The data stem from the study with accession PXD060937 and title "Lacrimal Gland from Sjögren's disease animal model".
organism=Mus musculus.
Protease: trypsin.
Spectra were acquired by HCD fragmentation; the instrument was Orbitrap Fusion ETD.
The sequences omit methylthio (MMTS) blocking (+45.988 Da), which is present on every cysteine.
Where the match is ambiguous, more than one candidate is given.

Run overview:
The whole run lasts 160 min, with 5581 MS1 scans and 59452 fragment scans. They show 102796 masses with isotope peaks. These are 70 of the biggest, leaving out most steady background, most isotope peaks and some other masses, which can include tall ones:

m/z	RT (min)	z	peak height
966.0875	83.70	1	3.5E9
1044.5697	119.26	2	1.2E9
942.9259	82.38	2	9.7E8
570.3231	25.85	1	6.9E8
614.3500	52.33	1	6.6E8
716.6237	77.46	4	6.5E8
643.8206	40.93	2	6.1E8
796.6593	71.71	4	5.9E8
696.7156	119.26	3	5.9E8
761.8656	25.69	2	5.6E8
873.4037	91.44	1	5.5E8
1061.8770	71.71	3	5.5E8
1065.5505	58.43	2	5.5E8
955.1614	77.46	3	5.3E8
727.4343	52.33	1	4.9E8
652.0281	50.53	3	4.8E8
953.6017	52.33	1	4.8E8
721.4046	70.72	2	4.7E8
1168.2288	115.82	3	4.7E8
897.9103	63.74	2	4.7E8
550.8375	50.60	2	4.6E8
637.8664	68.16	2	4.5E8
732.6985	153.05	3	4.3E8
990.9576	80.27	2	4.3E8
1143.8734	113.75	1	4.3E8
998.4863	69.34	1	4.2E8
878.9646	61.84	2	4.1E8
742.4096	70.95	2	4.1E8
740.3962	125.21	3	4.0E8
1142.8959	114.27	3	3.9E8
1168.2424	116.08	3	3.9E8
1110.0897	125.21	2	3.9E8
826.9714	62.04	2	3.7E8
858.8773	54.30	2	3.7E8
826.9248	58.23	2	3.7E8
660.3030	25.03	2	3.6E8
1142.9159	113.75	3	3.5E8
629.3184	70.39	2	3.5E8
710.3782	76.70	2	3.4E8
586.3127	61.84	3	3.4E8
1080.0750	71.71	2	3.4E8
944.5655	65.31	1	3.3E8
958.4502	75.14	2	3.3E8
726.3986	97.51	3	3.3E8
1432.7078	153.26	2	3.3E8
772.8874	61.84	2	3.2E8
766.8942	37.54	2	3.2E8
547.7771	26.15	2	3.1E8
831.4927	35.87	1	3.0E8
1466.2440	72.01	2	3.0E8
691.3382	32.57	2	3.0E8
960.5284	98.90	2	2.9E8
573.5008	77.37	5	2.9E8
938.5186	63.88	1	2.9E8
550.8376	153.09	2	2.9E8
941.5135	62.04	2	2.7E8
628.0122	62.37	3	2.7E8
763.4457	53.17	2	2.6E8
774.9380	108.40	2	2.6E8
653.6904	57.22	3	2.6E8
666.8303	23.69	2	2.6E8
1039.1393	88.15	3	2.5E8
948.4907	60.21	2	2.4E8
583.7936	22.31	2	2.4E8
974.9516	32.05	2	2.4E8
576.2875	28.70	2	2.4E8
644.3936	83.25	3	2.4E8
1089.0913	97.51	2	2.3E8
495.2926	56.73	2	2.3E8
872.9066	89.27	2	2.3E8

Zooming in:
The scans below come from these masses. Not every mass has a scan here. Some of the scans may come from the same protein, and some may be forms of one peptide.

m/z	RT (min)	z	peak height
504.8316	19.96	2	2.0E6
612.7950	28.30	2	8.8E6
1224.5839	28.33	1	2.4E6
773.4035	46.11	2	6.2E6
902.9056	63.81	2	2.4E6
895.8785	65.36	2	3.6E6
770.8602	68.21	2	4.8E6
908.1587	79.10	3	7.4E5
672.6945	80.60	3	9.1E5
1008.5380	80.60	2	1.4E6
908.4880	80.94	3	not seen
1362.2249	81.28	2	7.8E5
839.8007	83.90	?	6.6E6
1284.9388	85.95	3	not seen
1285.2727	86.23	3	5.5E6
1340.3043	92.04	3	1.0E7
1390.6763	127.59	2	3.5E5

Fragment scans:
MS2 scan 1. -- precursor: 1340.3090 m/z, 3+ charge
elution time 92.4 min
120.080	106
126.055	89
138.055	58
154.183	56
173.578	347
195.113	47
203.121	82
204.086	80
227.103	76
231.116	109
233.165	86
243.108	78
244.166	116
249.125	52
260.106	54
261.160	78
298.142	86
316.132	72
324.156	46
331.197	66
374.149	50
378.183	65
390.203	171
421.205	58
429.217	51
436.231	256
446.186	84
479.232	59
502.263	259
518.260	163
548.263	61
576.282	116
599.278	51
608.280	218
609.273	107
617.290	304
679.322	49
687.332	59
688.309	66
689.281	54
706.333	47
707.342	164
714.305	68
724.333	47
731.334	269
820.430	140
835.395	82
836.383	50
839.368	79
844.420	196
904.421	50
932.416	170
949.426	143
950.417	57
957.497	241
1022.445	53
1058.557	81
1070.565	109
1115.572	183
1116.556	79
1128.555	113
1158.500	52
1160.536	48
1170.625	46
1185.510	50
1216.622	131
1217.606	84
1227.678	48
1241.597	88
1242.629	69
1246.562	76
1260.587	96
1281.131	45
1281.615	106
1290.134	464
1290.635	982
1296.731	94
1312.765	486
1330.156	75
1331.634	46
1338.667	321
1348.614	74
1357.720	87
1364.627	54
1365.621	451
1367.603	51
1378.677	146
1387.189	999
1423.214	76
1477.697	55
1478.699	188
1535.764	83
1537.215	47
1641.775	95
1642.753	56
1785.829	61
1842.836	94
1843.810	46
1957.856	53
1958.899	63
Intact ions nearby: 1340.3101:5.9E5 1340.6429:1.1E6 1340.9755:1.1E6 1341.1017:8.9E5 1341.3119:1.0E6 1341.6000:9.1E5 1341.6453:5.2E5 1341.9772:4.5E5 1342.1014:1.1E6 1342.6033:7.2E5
Interpreted peaks:
| m/z | ion |
|---|---|
| 436.231 | y3 +NFR |
| 608.280 | y5 +GD |
| 707.342 | y6 +V |
| 820.430 | y7 +L |
| 957.497 | y8 +H |
| 1070.565 | y9 +L |
| 1357.720 | y12 +TSV |
| 1128.555 | y19^2 |
| 1241.597 | y21^2 +PE |
| 1290.134 | y22^2 +P |
| 1338.667 | y23^2 +P |
| 1387.189 | y24^2 +P |
| 1535.764 | y27^2 +PEA |
| 261.160 | b2 +FI |
| 390.203 | b3 +E |
| 576.282 | b4 +W |
| 835.395 | b6 +MQ |
| 949.426 | b7 +N |
| 1246.562 | b10 +PEA |
| 1281.131 | y22-18^2 |
| 1281.615 | y22-17^2 |
| 1330.156 | y23-17^2 |
| 1378.677 | y24-17^2 |
| 1478.699 | y26-17^2 |
| 1158.500 | b9-17 |
| 1842.836 | b16-18 |
| 1843.810 | b16-17 |
| 233.165 | a2 |
| 298.142 | int PEA |
| 324.156 | int PPE |
| 374.149 | int MQN |
| 429.217 | int IEW |
| 446.186 | int WMQ |
| 518.260 | int PPPPE |
| 120.080 | imm(F) |
| 1290.635 | y22^2 iso1 |
Proposed peptide: FIEWMQNPEAPPPPEPTWEEQQTSVLHLVGDNFR (confidence 0.99)
Source protein: Protein disulfide-isomerase A5 (Pdia5, Q921X9)

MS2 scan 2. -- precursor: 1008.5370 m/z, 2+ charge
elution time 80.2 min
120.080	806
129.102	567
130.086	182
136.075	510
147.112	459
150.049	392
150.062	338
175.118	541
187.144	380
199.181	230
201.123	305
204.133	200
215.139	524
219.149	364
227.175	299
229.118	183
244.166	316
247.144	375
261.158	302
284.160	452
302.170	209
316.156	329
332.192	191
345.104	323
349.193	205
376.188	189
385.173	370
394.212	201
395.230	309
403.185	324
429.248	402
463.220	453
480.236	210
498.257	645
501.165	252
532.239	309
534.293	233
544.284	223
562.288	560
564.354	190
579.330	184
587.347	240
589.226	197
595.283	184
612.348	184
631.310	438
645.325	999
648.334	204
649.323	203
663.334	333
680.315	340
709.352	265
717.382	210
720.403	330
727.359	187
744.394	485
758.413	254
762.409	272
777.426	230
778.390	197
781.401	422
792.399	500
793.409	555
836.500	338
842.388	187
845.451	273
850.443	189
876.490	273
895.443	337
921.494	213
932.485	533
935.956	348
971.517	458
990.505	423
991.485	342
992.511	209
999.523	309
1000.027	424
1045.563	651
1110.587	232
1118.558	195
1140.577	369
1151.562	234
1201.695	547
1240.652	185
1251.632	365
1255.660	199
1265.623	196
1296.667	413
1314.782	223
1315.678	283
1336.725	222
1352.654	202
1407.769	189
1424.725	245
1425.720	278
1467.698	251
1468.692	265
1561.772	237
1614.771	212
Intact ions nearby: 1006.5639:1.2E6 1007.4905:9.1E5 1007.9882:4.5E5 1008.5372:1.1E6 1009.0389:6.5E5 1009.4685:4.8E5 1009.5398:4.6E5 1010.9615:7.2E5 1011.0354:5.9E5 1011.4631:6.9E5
Interpreted peaks:
| m/z | ion |
|---|---|
| 147.112 | y1 +K |
| 349.193 | y3 +AM |
| 480.236 | y4 +M |
| 680.315 | y6 +AE |
| 793.409 | y7 +L |
| 1140.577 | y10 +SFL |
| 1296.667 | y12 +GV |
| 1424.725 | y13 +Q |
| 1561.772 | y14 +H |
| 781.401 | y14^2 |
| 895.443 | y16^2 +VE |
| 227.175 | b2 +LL |
| 720.403 | b6 |
| 777.426 | b7 +G |
| 876.490 | b8 +V |
| 1110.587 | b10 +SF |
| 612.348 | b11^2 +L |
| 129.102 | y1-18 |
| 130.086 | y1-17 |
| 562.288 | y10-17^2 |
| 199.181 | a2 |
| 999.523 | prec-18^2 |
| 1000.027 | prec-17^2 |
| 120.080 | imm(F) |
| 1425.720 | y13 iso1 |
Proposed peptide: LLVEHQGVSFLLAEMAMK (confidence 0.99)
Source protein: Medium-chain specific acyl-CoA dehydrogenase, mitochondrial (Acadm, P45952)

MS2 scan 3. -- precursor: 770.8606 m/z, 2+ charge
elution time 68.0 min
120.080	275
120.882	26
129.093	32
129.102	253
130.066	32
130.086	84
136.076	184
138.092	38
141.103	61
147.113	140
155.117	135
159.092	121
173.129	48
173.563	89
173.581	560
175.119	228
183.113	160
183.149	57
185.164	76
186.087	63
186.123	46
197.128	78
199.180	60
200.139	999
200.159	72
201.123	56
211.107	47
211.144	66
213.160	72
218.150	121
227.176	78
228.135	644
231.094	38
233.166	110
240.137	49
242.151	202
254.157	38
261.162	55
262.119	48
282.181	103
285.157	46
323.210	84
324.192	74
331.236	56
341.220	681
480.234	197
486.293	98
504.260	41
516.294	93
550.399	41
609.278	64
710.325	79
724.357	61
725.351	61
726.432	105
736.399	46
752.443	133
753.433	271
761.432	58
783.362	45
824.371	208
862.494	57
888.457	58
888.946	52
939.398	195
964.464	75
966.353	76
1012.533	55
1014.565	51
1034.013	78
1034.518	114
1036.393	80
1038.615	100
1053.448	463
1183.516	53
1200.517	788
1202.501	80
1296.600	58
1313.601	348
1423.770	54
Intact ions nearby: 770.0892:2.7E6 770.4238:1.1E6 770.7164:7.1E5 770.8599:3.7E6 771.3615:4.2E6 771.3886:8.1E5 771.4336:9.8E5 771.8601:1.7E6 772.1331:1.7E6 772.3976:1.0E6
Interpreted peaks:
| m/z | ion |
|---|---|
| 147.113 | y1 +K |
| 218.150 | y2 +A |
| 331.236 | y3 +L |
| 480.234 | y4 +C |
| 609.278 | y5 +E |
| 710.325 | y6 +T |
| 824.371 | y7 +N |
| 939.398 | y8 +D |
| 1053.448 | y9 +N |
| 1200.517 | y10 +F |
| 1313.601 | y11 +L |
| 228.135 | b2 +NL |
| 341.220 | b3 +L |
| 129.102 | y1-18 |
| 130.086 | y1-17 |
| 201.123 | y2-17 |
| 211.107 | b2-17 |
| 323.210 | b3-18 |
| 324.192 | b3-17 |
| 200.139 | a2 |
| 199.180 | int LL-28 |
| 227.176 | int LL |
| 233.166 | int LF-28 |
| 261.162 | int LF |
| 262.119 | int FN |
| 120.080 | imm(F) |
Proposed peptide: NLLFNDNTECLAK (confidence 0.99)
Source protein: Lactotransferrin (Ltf, P08071)

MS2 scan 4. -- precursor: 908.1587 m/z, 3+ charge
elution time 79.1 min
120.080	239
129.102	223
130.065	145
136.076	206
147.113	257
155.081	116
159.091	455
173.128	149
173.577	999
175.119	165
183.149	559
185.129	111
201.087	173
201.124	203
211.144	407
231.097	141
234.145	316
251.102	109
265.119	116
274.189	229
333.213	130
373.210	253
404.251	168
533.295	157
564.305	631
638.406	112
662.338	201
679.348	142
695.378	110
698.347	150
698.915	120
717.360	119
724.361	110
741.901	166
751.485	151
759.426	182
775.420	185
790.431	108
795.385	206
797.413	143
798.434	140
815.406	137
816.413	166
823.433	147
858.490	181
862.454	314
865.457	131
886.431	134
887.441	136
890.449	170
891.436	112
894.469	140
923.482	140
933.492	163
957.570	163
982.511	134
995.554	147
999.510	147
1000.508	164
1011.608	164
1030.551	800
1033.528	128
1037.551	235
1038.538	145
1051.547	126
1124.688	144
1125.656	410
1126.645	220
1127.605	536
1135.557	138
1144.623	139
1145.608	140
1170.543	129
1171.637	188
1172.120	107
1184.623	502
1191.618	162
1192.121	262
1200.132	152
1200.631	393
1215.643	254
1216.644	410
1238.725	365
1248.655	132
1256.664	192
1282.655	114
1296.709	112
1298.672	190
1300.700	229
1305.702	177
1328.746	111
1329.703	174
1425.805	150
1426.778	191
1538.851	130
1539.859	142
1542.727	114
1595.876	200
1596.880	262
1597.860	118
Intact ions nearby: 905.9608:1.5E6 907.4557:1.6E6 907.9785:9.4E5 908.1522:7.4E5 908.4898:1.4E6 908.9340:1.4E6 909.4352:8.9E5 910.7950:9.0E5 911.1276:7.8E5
Interpreted peaks:
| m/z | ion |
|---|---|
| 147.113 | y1 +K |
| 234.145 | y2 +S |
| 333.213 | y3 +V |
| 404.251 | y4 +A |
| 533.295 | y5 +E |
| 662.338 | y6 +E |
| 775.420 | y7 +L |
| 862.454 | y8 +S |
| 933.492 | y9 +A |
| 1030.551 | y10 +P |
| 1127.605 | y11 +P |
| 564.305 | y11^2 |
| 1184.623 | y12 +G |
| 1298.672 | y13 +N |
| 1200.132 | y22^2 |
| 1256.664 | y23^2 +I |
| 211.144 | b2 +IP |
| 751.485 | b7 |
| 1011.608 | b9 +PY |
| 1124.688 | b10 +L |
| 1238.725 | b11 +N |
| 1538.851 | b13 +WN |
| 1595.876 | b14 +G |
| 798.434 | b14^2 |
| 129.102 | y1-18 |
| 1191.618 | y22-17^2 |
| 183.149 | a2 |
| 136.076 | imm(Y) |
| 159.091 | imm(W) |
| 1192.121 | y22-17^2 iso1 |
| 1200.631 | y22^2 iso1 |
| 1539.859 | b13 iso1 |
| 1596.880 | b14 iso1 |
Proposed peptide: IPIGTLRPYLNWNGPPASLEEAVSK (confidence 0.99)
Source protein: Lactotransferrin (Ltf, P08071)

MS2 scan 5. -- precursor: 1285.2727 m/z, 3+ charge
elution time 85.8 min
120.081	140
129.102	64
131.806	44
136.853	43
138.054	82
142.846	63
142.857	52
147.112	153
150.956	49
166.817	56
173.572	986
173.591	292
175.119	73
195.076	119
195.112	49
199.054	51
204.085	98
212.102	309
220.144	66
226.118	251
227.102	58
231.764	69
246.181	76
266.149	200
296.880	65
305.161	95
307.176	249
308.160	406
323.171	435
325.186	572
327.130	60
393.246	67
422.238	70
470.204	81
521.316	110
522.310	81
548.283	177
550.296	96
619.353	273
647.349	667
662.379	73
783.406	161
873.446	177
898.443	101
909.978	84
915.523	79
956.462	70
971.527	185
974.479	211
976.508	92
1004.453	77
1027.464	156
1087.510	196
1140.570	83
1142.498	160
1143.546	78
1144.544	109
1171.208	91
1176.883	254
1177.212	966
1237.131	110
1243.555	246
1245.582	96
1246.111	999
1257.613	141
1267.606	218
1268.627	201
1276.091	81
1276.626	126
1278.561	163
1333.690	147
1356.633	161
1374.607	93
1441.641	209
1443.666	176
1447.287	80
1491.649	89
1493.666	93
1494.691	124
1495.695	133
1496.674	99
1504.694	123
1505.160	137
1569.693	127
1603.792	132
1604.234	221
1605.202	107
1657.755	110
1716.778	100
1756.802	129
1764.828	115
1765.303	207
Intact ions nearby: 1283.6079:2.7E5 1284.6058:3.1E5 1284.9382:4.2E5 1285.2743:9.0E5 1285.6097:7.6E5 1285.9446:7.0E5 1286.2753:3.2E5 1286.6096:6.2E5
Interpreted peaks:
| m/z | ion |
|---|---|
| 147.112 | y1 +K |
| 246.181 | y2 +V |
| 393.246 | y3 +F |
| 521.316 | y4 +Q |
| 783.406 | y6 +FD |
| 898.443 | y7 +D |
| 1027.464 | y8 +E |
| 1142.498 | y9 +D |
| 1243.555 | y10 +T |
| 1356.633 | y11 +L |
| 1493.666 | y12 +H |
| 1441.641 | y25^2 |
| 1764.828 | y31^2 |
| 1176.883 | y31^3 |
| 212.102 | b2 +NP |
| 325.186 | b3 +L |
| 422.238 | b4 +P |
| 647.349 | b6 +PQ |
| 971.527 | b9 +PQV |
| 129.102 | y1-18 |
| 195.076 | b2-17 |
| 307.176 | b3-18 |
| 308.160 | b3-17 |
| 1657.755 | b30-18^2 |
| 619.353 | a6 |
| 323.171 | int PPQ |
| 470.204 | int PWAD |
| 548.283 | int PPQPQ |
| 550.296 | int PQPQV |
| 120.081 | imm(F) |
| 1177.212 | y31^3 iso1 |
Proposed peptide: NPLPPQPQVPETPWADEGGSVYHLTDEDFDQFVK isolated at M+1 (confidence 0.25); else NPLPPQPQ(+0.98)VPETPWADEGGSVYHLTDEDFDQFVK (confidence 0.05)
Either deamidation, or the instrument picked a heavier isotope.
Source protein: Protein disulfide-isomerase A5 (Pdia5, Q921X9), if the peptide is right

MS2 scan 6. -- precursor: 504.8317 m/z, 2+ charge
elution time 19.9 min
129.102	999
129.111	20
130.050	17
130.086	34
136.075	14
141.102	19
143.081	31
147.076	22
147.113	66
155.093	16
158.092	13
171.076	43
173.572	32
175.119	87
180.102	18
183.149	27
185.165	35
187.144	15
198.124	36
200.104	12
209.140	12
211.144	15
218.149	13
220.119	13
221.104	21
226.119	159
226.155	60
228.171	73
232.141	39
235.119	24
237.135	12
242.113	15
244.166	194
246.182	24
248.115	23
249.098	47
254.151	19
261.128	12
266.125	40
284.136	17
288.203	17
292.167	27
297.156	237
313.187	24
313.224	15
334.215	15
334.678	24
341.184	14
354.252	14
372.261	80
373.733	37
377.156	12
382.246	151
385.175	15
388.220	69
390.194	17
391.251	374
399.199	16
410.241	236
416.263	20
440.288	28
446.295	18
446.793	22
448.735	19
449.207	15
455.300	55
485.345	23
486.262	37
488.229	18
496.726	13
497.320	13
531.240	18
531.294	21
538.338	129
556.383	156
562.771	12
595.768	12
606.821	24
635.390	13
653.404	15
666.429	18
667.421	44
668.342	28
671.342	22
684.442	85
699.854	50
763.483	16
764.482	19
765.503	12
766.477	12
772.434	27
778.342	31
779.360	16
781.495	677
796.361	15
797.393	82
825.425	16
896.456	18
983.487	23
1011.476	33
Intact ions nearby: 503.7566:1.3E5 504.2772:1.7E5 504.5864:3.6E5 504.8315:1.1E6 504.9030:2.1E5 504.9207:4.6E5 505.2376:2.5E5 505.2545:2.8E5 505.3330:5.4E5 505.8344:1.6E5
Interpreted peaks:
| m/z | ion |
|---|---|
| 147.113 | y1 +K |
| 244.166 | y2 +P |
| 372.261 | y3 +K |
| 485.345 | y4 +I |
| 556.383 | y5 +A |
| 684.442 | y6 +Q |
| 781.495 | y7 +P |
| 391.251 | y7^2 |
| 455.300 | y8^2 +K |
| 228.171 | b2 +VK |
| 765.503 | b7 |
| 129.102 | y1-18 |
| 130.086 | y1-17 |
| 226.155 | y2-18 |
| 354.252 | y3-18 |
| 667.421 | y6-17 |
| 334.215 | y6-17^2 |
| 211.144 | b2-17 |
| 254.151 | b5-17^2 |
| 297.156 | int PQA |
| 313.187 | int QAI |
| 313.224 | int AIK |
| 410.241 | int PQAI |
| 538.338 | int PQAIK |
| 635.390 | int PQAIKP |
Proposed peptide: VKPQAIKPK (confidence 0.99)
Source protein: Large ribosomal subunit protein eL29 (Rpl29, P47915)

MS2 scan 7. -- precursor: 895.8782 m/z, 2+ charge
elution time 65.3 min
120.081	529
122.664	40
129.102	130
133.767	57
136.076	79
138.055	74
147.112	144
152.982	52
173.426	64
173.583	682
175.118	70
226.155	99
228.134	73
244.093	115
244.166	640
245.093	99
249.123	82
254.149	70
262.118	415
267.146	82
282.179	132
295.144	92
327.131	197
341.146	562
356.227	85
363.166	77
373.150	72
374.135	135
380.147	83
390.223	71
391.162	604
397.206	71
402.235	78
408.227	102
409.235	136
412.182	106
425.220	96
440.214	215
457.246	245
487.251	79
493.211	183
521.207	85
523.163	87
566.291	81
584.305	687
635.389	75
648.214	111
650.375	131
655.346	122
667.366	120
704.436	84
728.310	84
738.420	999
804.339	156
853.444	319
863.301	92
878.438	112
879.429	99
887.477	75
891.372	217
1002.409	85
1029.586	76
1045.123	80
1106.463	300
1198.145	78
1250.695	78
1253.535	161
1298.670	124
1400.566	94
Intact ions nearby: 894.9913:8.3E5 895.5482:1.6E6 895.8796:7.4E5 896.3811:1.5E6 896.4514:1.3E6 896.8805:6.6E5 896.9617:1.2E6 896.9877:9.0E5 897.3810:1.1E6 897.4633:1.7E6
Interpreted peaks:
| m/z | ion |
|---|---|
| 147.112 | y1 +K |
| 244.166 | y2 +P |
| 487.251 | y5 +GAD |
| 584.305 | y6 +P |
| 655.346 | y7 +A |
| 804.339 | y8 +C |
| 891.372 | y9 +S |
| 1106.463 | y11 +SQ |
| 1253.535 | y12 +F |
| 262.118 | b2 +FN |
| 391.162 | b3 +E |
| 129.102 | y1-18 |
| 226.155 | y2-18 |
| 566.291 | y6-18 |
| 1002.409 | y10-17 |
| 245.093 | b2-17 |
| 373.150 | b3-18 |
| 374.135 | b3-17 |
| 521.207 | b4-17 |
| 363.166 | a3 |
| 244.093 | int GAD |
| 341.146 | int PGAD |
| 120.081 | imm(F) |
Proposed peptide: FNEFFSQSCAPGADPK (confidence 0.99)
Source protein: Lactotransferrin (Ltf, P08071)

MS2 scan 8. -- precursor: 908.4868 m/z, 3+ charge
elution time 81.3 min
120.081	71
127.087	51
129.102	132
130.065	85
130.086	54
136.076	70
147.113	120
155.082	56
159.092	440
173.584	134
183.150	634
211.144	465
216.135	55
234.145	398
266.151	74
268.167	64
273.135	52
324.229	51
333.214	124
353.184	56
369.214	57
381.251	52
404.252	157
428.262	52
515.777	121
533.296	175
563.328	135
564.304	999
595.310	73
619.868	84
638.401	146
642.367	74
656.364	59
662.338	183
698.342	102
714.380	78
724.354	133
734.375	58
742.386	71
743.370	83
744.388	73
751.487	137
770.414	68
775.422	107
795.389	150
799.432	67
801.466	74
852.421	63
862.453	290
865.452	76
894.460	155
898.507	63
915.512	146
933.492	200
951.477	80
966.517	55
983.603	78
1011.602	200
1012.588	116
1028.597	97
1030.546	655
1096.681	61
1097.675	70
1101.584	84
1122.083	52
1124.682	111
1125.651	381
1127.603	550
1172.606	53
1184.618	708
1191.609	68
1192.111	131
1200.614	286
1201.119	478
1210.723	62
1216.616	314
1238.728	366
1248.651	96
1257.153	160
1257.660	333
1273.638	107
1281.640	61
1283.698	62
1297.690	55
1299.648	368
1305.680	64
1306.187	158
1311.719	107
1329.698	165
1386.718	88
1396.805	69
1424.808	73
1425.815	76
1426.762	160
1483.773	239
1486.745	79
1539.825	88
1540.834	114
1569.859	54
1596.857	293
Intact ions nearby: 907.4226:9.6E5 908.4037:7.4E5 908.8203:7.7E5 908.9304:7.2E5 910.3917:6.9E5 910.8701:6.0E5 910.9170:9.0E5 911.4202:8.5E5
Relative to scan 4, this peptide measures about 0.98 Da heavier. The peaks in common include scan 4's y6, y7, y8, y9, y10, y11, y11^2 and y12. Shifted by that mass, divided by the ion's charge: that scan's b13 to 1539.825, b14 to 1596.857, y13 to 1299.648, y22^2 to 1200.614, y23^2 to 1257.153.
Interpreted peaks:
| m/z | ion |
|---|---|
| 147.113 | y1 +K |
| 234.145 | y2 +S |
| 333.214 | y3 +V |
| 404.252 | y4 +A |
| 533.296 | y5 +E |
| 662.338 | y6 +E |
| 775.422 | y7 +L |
| 862.453 | y8 +S |
| 933.492 | y9 +A |
| 1030.546 | y10 +P |
| 515.777 | y10^2 |
| 1127.603 | y11 +P |
| 564.304 | y11^2 |
| 1184.618 | y12 +G |
| 1299.648 | y13 +N(+0.98) |
| 743.370 | y14^2 +W |
| 1200.614 | y22^2 |
| 1257.153 | y23^2 +I |
| 1305.680 | y24^2 +P |
| 211.144 | b2 +IP |
| 324.229 | b3 +I |
| 381.251 | b4 +G |
| 751.487 | b7 +TLR |
| 1011.602 | b9 +PY |
| 1124.682 | b10 +L |
| 1238.728 | b11 +N |
| 619.868 | b11^2 |
| 1424.808 | b12 +W |
| 1539.825 | b13 +N(+0.98) |
| 1596.857 | b14 +G |
| 129.102 | y1-18 |
| 130.086 | y1-17 |
| 216.135 | y2-18 |
| 1281.640 | y13-18 |
| 1191.609 | y22-18^2 |
| 1192.111 | y22-17^2 |
| 1248.651 | y23-17^2 |
| 183.150 | a2 |
| 983.603 | a9 |
| 1396.805 | a12 |
| 127.087 | int GP-28 |
| 155.082 | int GP |
| 266.151 | int PPA |
| 268.167 | int PIG |
| 353.184 | int PPAS |
| 369.214 | int PIGT |
| 428.262 | int GTLR |
| 595.310 | int PPASLE |
| 638.401 | int PIGTLR |
| 136.076 | imm(Y) |
| 159.092 | imm(W) |
| 1201.119 | y22^2 iso1 |
| 1257.660 | y23^2 iso1 |
| 1306.187 | y24^2 iso1 |
| 1425.815 | b12 iso1 |
| 1540.834 | b13 iso1 |
Proposed peptide: IPIGTLRPYLNWN(+0.98)GPPASLEEAVSK (confidence 0.99)
Source protein: Lactotransferrin (Ltf, P08071)

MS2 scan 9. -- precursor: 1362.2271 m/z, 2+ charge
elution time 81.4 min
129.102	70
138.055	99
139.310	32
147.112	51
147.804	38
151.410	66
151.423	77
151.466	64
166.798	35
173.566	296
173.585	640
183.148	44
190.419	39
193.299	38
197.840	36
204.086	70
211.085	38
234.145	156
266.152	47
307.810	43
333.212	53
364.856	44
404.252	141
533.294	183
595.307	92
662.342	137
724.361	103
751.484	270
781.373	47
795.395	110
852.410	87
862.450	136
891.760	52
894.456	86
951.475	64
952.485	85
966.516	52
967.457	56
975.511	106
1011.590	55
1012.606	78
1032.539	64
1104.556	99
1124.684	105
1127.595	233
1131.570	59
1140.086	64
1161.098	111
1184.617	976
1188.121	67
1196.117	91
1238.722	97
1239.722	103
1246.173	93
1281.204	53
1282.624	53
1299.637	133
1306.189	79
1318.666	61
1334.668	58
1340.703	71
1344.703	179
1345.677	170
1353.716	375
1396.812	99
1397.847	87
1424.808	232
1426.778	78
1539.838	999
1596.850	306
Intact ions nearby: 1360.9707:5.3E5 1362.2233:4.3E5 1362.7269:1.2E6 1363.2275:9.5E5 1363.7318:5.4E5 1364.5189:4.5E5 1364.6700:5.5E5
The same neutral mass as scan 8, at another charge and at about the same time. Shared peaks include that scan's y3, y4, y5, y6, y8, y11, y12 and y13.
Interpreted peaks:
| m/z | ion |
|---|---|
| 147.112 | y1 +K |
| 234.145 | y2 +S |
| 333.212 | y3 +V |
| 404.252 | y4 +A |
| 533.294 | y5 +E |
| 662.342 | y6 +E |
| 862.450 | y8 +SL |
| 1127.595 | y11 +PPA |
| 1184.617 | y12 +G |
| 1299.637 | y13 +N(+0.98) |
| 751.484 | b7 |
| 1011.590 | b9 +PY |
| 1124.684 | b10 +L |
| 1238.722 | b11 +N |
| 1424.808 | b12 +W |
| 1539.838 | b13 +N(+0.98) |
| 1596.850 | b14 +G |
| 1196.117 | b22^2 |
| 129.102 | y1-18 |
| 1282.624 | y13-17 |
| 966.516 | b18-17^2 |
| 183.148 | a2 |
| 1396.812 | a12 |
| 1353.716 | prec-17^2 |
| 266.152 | int PPA |
| 595.307 | int PPASLE |
| 1239.722 | b11 iso1 |
Proposed peptide: IPIGTLRPYLNWN(+0.98)GPPASLEEAVSK (confidence 0.99)
Source protein: Lactotransferrin (Ltf, P08071)

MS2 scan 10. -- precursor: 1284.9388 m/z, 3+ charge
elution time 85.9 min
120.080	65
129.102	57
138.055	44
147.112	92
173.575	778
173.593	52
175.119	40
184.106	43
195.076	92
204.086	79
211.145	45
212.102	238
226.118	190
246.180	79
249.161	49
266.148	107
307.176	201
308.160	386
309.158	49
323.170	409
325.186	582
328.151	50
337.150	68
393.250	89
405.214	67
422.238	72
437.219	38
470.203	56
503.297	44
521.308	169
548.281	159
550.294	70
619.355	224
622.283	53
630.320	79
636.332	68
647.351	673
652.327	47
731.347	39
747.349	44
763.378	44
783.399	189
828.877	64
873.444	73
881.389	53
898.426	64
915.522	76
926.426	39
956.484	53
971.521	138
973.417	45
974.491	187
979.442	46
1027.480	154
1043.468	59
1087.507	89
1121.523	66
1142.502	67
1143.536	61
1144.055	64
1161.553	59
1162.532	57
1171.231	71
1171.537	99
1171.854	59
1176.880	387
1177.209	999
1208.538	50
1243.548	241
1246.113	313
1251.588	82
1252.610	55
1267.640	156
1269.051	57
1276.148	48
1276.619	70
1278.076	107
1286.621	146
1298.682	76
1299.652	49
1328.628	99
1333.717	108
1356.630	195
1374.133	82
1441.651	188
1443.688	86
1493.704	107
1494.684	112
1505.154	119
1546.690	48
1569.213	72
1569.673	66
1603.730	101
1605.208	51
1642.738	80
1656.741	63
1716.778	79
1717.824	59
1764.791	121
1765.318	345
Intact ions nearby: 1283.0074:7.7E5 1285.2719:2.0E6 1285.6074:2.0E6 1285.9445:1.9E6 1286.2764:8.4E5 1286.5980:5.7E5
Interpreted peaks:
| m/z | ion |
|---|---|
| 147.112 | y1 +K |
| 246.180 | y2 +V |
| 393.250 | y3 +F |
| 521.308 | y4 +Q |
| 636.332 | y5 +D |
| 783.399 | y6 +F |
| 898.426 | y7 +D |
| 1027.480 | y8 +E |
| 1142.502 | y9 +D |
| 1243.548 | y10 +T |
| 622.283 | y10^2 |
| 1356.630 | y11 +L |
| 1493.704 | y12 +H |
| 747.349 | y12^2 |
| 1656.741 | y13 +Y |
| 828.877 | y13^2 |
| 1043.468 | y18^2 |
| 1278.076 | y22^2 |
| 1441.651 | y25^2 +PET |
| 1603.730 | y28^2 +PQV |
| 1764.791 | y31^2 +PPQ |
| 1176.880 | y31^3 |
| 212.102 | b2 +NP |
| 325.186 | b3 +L |
| 422.238 | b4 +P |
| 647.351 | b6 +PQ |
| 971.521 | b9 +PQV |
| 1298.682 | b12 +PET |
| 129.102 | y1-18 |
| 503.297 | y4-18 |
| 881.389 | y7-17 |
| 1269.051 | y22-18^2 |
| 1546.690 | y27-17^2 |
| 195.076 | b2-17 |
| 307.176 | b3-18 |
| 308.160 | b3-17 |
| 405.214 | b4-17 |
| 630.320 | b6-17 |
| 184.106 | a2 |
| 619.355 | a6 |
| 211.145 | int PL |
| 226.118 | int PQ |
| 323.170 | int PPQ |
| 328.151 | int PET |
| 470.203 | int PWAD |
| 548.281 | int PPQPQ |
| 550.294 | int PQPQV |
| 652.327 | int PQVPET |
| 120.080 | imm(F) |
| 1177.209 | y31^3 iso1 |
Proposed peptide: NPLPPQPQVPETPWADEGGSVYHLTDEDFDQFVK (confidence 0.99)
Source protein: Protein disulfide-isomerase A5 (Pdia5, Q921X9)

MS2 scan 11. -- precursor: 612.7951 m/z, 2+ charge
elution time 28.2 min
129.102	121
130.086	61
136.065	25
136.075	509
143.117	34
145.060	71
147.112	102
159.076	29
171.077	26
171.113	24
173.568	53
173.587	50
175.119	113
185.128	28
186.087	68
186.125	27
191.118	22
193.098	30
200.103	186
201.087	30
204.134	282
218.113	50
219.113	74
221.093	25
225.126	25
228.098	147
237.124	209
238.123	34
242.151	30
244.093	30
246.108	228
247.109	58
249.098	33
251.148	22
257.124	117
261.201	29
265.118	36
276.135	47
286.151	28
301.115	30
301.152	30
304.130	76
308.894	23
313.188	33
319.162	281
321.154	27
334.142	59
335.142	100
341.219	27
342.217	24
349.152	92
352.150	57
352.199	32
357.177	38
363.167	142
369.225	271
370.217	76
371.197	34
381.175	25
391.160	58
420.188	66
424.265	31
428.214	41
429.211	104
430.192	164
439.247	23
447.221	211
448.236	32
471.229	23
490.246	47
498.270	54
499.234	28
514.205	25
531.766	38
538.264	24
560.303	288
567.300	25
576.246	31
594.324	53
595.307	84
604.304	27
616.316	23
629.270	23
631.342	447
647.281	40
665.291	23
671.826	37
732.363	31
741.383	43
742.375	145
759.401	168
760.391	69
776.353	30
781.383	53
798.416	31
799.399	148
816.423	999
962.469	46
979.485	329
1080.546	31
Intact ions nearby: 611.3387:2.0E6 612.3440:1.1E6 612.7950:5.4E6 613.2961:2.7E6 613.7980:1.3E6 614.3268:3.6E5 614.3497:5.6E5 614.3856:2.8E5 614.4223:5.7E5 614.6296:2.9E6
Interpreted peaks:
| m/z | ion |
|---|---|
| 147.112 | y1 +K |
| 204.134 | y2 +G |
| 319.162 | y3 +D |
| 447.221 | y4 +Q |
| 560.303 | y5 +L |
| 631.342 | y6 +A |
| 759.401 | y7 +Q |
| 816.423 | y8 +G |
| 979.485 | y9 +Y |
| 490.246 | y9^2 |
| 145.060 | b2 +SG |
| 246.108 | b3 +T |
| 665.291 | b7 |
| 129.102 | y1-18 |
| 130.086 | y1-17 |
| 186.125 | y2-18 |
| 301.152 | y3-18 |
| 429.211 | y4-18 |
| 430.192 | y4-17 |
| 741.383 | y7-18 |
| 742.375 | y7-17 |
| 371.197 | y7-18^2 |
| 798.416 | y8-18 |
| 799.399 | y8-17 |
| 531.766 | y10-18^2 |
| 228.098 | b3-18 |
| 391.160 | b4-18 |
| 576.246 | b6-18 |
| 647.281 | b7-18 |
| 218.113 | a3 |
| 159.076 | int GT |
| 185.128 | int AL |
| 186.087 | int GQ |
| 193.098 | int YG-28 |
| 200.103 | int QA |
| 221.093 | int YG |
| 237.124 | int TY-28 |
| 242.151 | int LQ |
| 244.093 | int QD |
| 247.109 | int TY-18 |
| 257.124 | int GQA |
| 265.118 | int TY |
| 301.115 | int QDG |
| 313.188 | int QAL |
| 349.152 | int YGQ |
| 357.177 | int LQD |
| 420.188 | int YGQA |
| 428.214 | int ALQD |
| 136.075 | imm(Y) |
Proposed peptide: SGTYGQALQDGK (confidence 0.99)
Source protein: Predicted gene 12887 (Gm12887, B1AVM1)

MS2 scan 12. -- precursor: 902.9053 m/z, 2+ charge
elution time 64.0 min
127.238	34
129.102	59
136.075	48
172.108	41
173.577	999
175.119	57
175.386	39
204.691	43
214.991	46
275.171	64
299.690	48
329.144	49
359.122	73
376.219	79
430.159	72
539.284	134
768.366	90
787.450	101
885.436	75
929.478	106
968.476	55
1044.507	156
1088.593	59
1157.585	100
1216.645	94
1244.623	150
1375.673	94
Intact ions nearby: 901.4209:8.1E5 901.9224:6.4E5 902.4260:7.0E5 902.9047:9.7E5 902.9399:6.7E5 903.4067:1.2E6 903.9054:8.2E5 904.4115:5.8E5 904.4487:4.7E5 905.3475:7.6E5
Interpreted peaks:
| m/z | ion |
|---|---|
| 275.171 | y3 +AGK |
| 376.219 | y4 +T |
| 539.284 | y5 +Y |
| 929.478 | y9 |
| 1044.507 | y10 +D |
| 1157.585 | y11 +L |
| 1244.623 | y12 +S |
| 1375.673 | y13 +M |
| 359.122 | b4 |
| 430.159 | b5 +A |
| 129.102 | y1-18 |
| 136.075 | imm(Y) |
Proposed peptide: GDADAMSLDGGYIYTAGK (confidence 0.99)
Source protein: Lactotransferrin (Ltf, P08071)

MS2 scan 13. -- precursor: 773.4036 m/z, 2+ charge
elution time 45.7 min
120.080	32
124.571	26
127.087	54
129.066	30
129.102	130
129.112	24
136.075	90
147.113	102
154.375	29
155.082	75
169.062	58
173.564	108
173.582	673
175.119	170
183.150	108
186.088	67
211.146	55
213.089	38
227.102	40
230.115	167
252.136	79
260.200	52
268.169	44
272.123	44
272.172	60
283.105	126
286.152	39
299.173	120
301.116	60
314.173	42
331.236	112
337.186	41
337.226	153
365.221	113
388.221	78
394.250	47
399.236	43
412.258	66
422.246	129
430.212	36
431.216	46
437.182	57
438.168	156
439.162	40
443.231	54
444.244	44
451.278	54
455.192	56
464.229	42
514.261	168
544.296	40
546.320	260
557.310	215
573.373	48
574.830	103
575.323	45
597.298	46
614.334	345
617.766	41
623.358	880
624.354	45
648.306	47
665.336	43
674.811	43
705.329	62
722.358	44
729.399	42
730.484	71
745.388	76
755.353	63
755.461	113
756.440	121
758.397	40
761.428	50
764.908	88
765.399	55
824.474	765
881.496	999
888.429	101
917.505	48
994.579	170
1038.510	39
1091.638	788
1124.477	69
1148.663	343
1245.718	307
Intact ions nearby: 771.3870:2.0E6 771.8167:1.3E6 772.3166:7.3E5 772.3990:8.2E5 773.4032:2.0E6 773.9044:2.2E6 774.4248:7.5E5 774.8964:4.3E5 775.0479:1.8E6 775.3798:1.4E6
Interpreted peaks:
| m/z | ion |
|---|---|
| 175.119 | y1 +R |
| 186.088 | b2 +QG |
| 299.173 | b3 +I |
| 412.258 | b4 +I |
| 623.358 | b6 +NP |
| 169.062 | b2-17 |
| 394.250 | b4-18 |
| 120.080 | imm(F) |
Proposed peptide: QGIINPFPACKGVR (confidence 0.90)
Source protein: Isoform 4 of Kinesin-like protein KIF21A (Kif21a, Q9QXL2-4)

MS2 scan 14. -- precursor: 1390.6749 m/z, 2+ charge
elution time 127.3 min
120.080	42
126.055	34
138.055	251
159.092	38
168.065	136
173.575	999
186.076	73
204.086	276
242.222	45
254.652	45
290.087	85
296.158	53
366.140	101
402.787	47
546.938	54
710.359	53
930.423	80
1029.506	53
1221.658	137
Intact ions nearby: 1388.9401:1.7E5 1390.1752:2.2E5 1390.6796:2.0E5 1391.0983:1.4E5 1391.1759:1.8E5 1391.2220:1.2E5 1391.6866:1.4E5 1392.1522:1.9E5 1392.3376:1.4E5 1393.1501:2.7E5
Interpreted peaks: no assignments
Proposed peptide: no peptide assigned

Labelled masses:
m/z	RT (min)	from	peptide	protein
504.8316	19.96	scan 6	VKPQAIKPK	Rpl29
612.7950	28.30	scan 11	SGTYGQALQDGK	Predicted gene 12887 (B1AVM1)
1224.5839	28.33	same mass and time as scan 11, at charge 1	SGTYGQALQDGK	Predicted gene 12887 (B1AVM1)
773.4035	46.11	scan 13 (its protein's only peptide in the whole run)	QGIINPFPACKGVR	Kif21a (rests on one peptide)
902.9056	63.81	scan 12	GDADAMSLDGGYIYTAGK	Ltf
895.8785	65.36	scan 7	FNEFFSQSCAPGADPK	Ltf
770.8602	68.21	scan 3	NLLFNDNTECLAK	Ltf
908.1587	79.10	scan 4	IPIGTLRPYLNWNGPPASLEEAVSK	Ltf
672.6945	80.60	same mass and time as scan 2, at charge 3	LLVEHQGVSFLLAEMAMK	Acadm
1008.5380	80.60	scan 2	LLVEHQGVSFLLAEMAMK	Acadm
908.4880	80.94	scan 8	IPIGTLRPYLNWN(+0.98)GPPASLEEAVSK	Ltf
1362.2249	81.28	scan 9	IPIGTLRPYLNWN(+0.98)GPPASLEEAVSK	Ltf
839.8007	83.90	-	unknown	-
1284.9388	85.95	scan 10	NPLPPQPQVPETPWADEGGSVYHLTDEDFDQFVK	Pdia5
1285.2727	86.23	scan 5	NPLPPQPQVPETPWADEGGSVYHLTDEDFDQFVK isolated at M+1 (only a guess)	Pdia5, if the peptide is right
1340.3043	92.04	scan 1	FIEWMQNPEAPPPPEPTWEEQQTSVLHLVGDNFR	Pdia5
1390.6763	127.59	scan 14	unknown	-

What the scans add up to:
- Scans 1 and 10: 2 peptides of Protein disulfide-isomerase A5 (Pdia5, Q921X9). These scans cover residues 256-289 and 373-406 of its 517 residues. Scan 5 may belong here too.
- Scans 3, 4, 7, 8, 9 and 12: 4 peptides of Lactotransferrin (Ltf, P08071). These scans cover residues 145-169, 405-422, 501-516 and 656-668 of its 707 residues.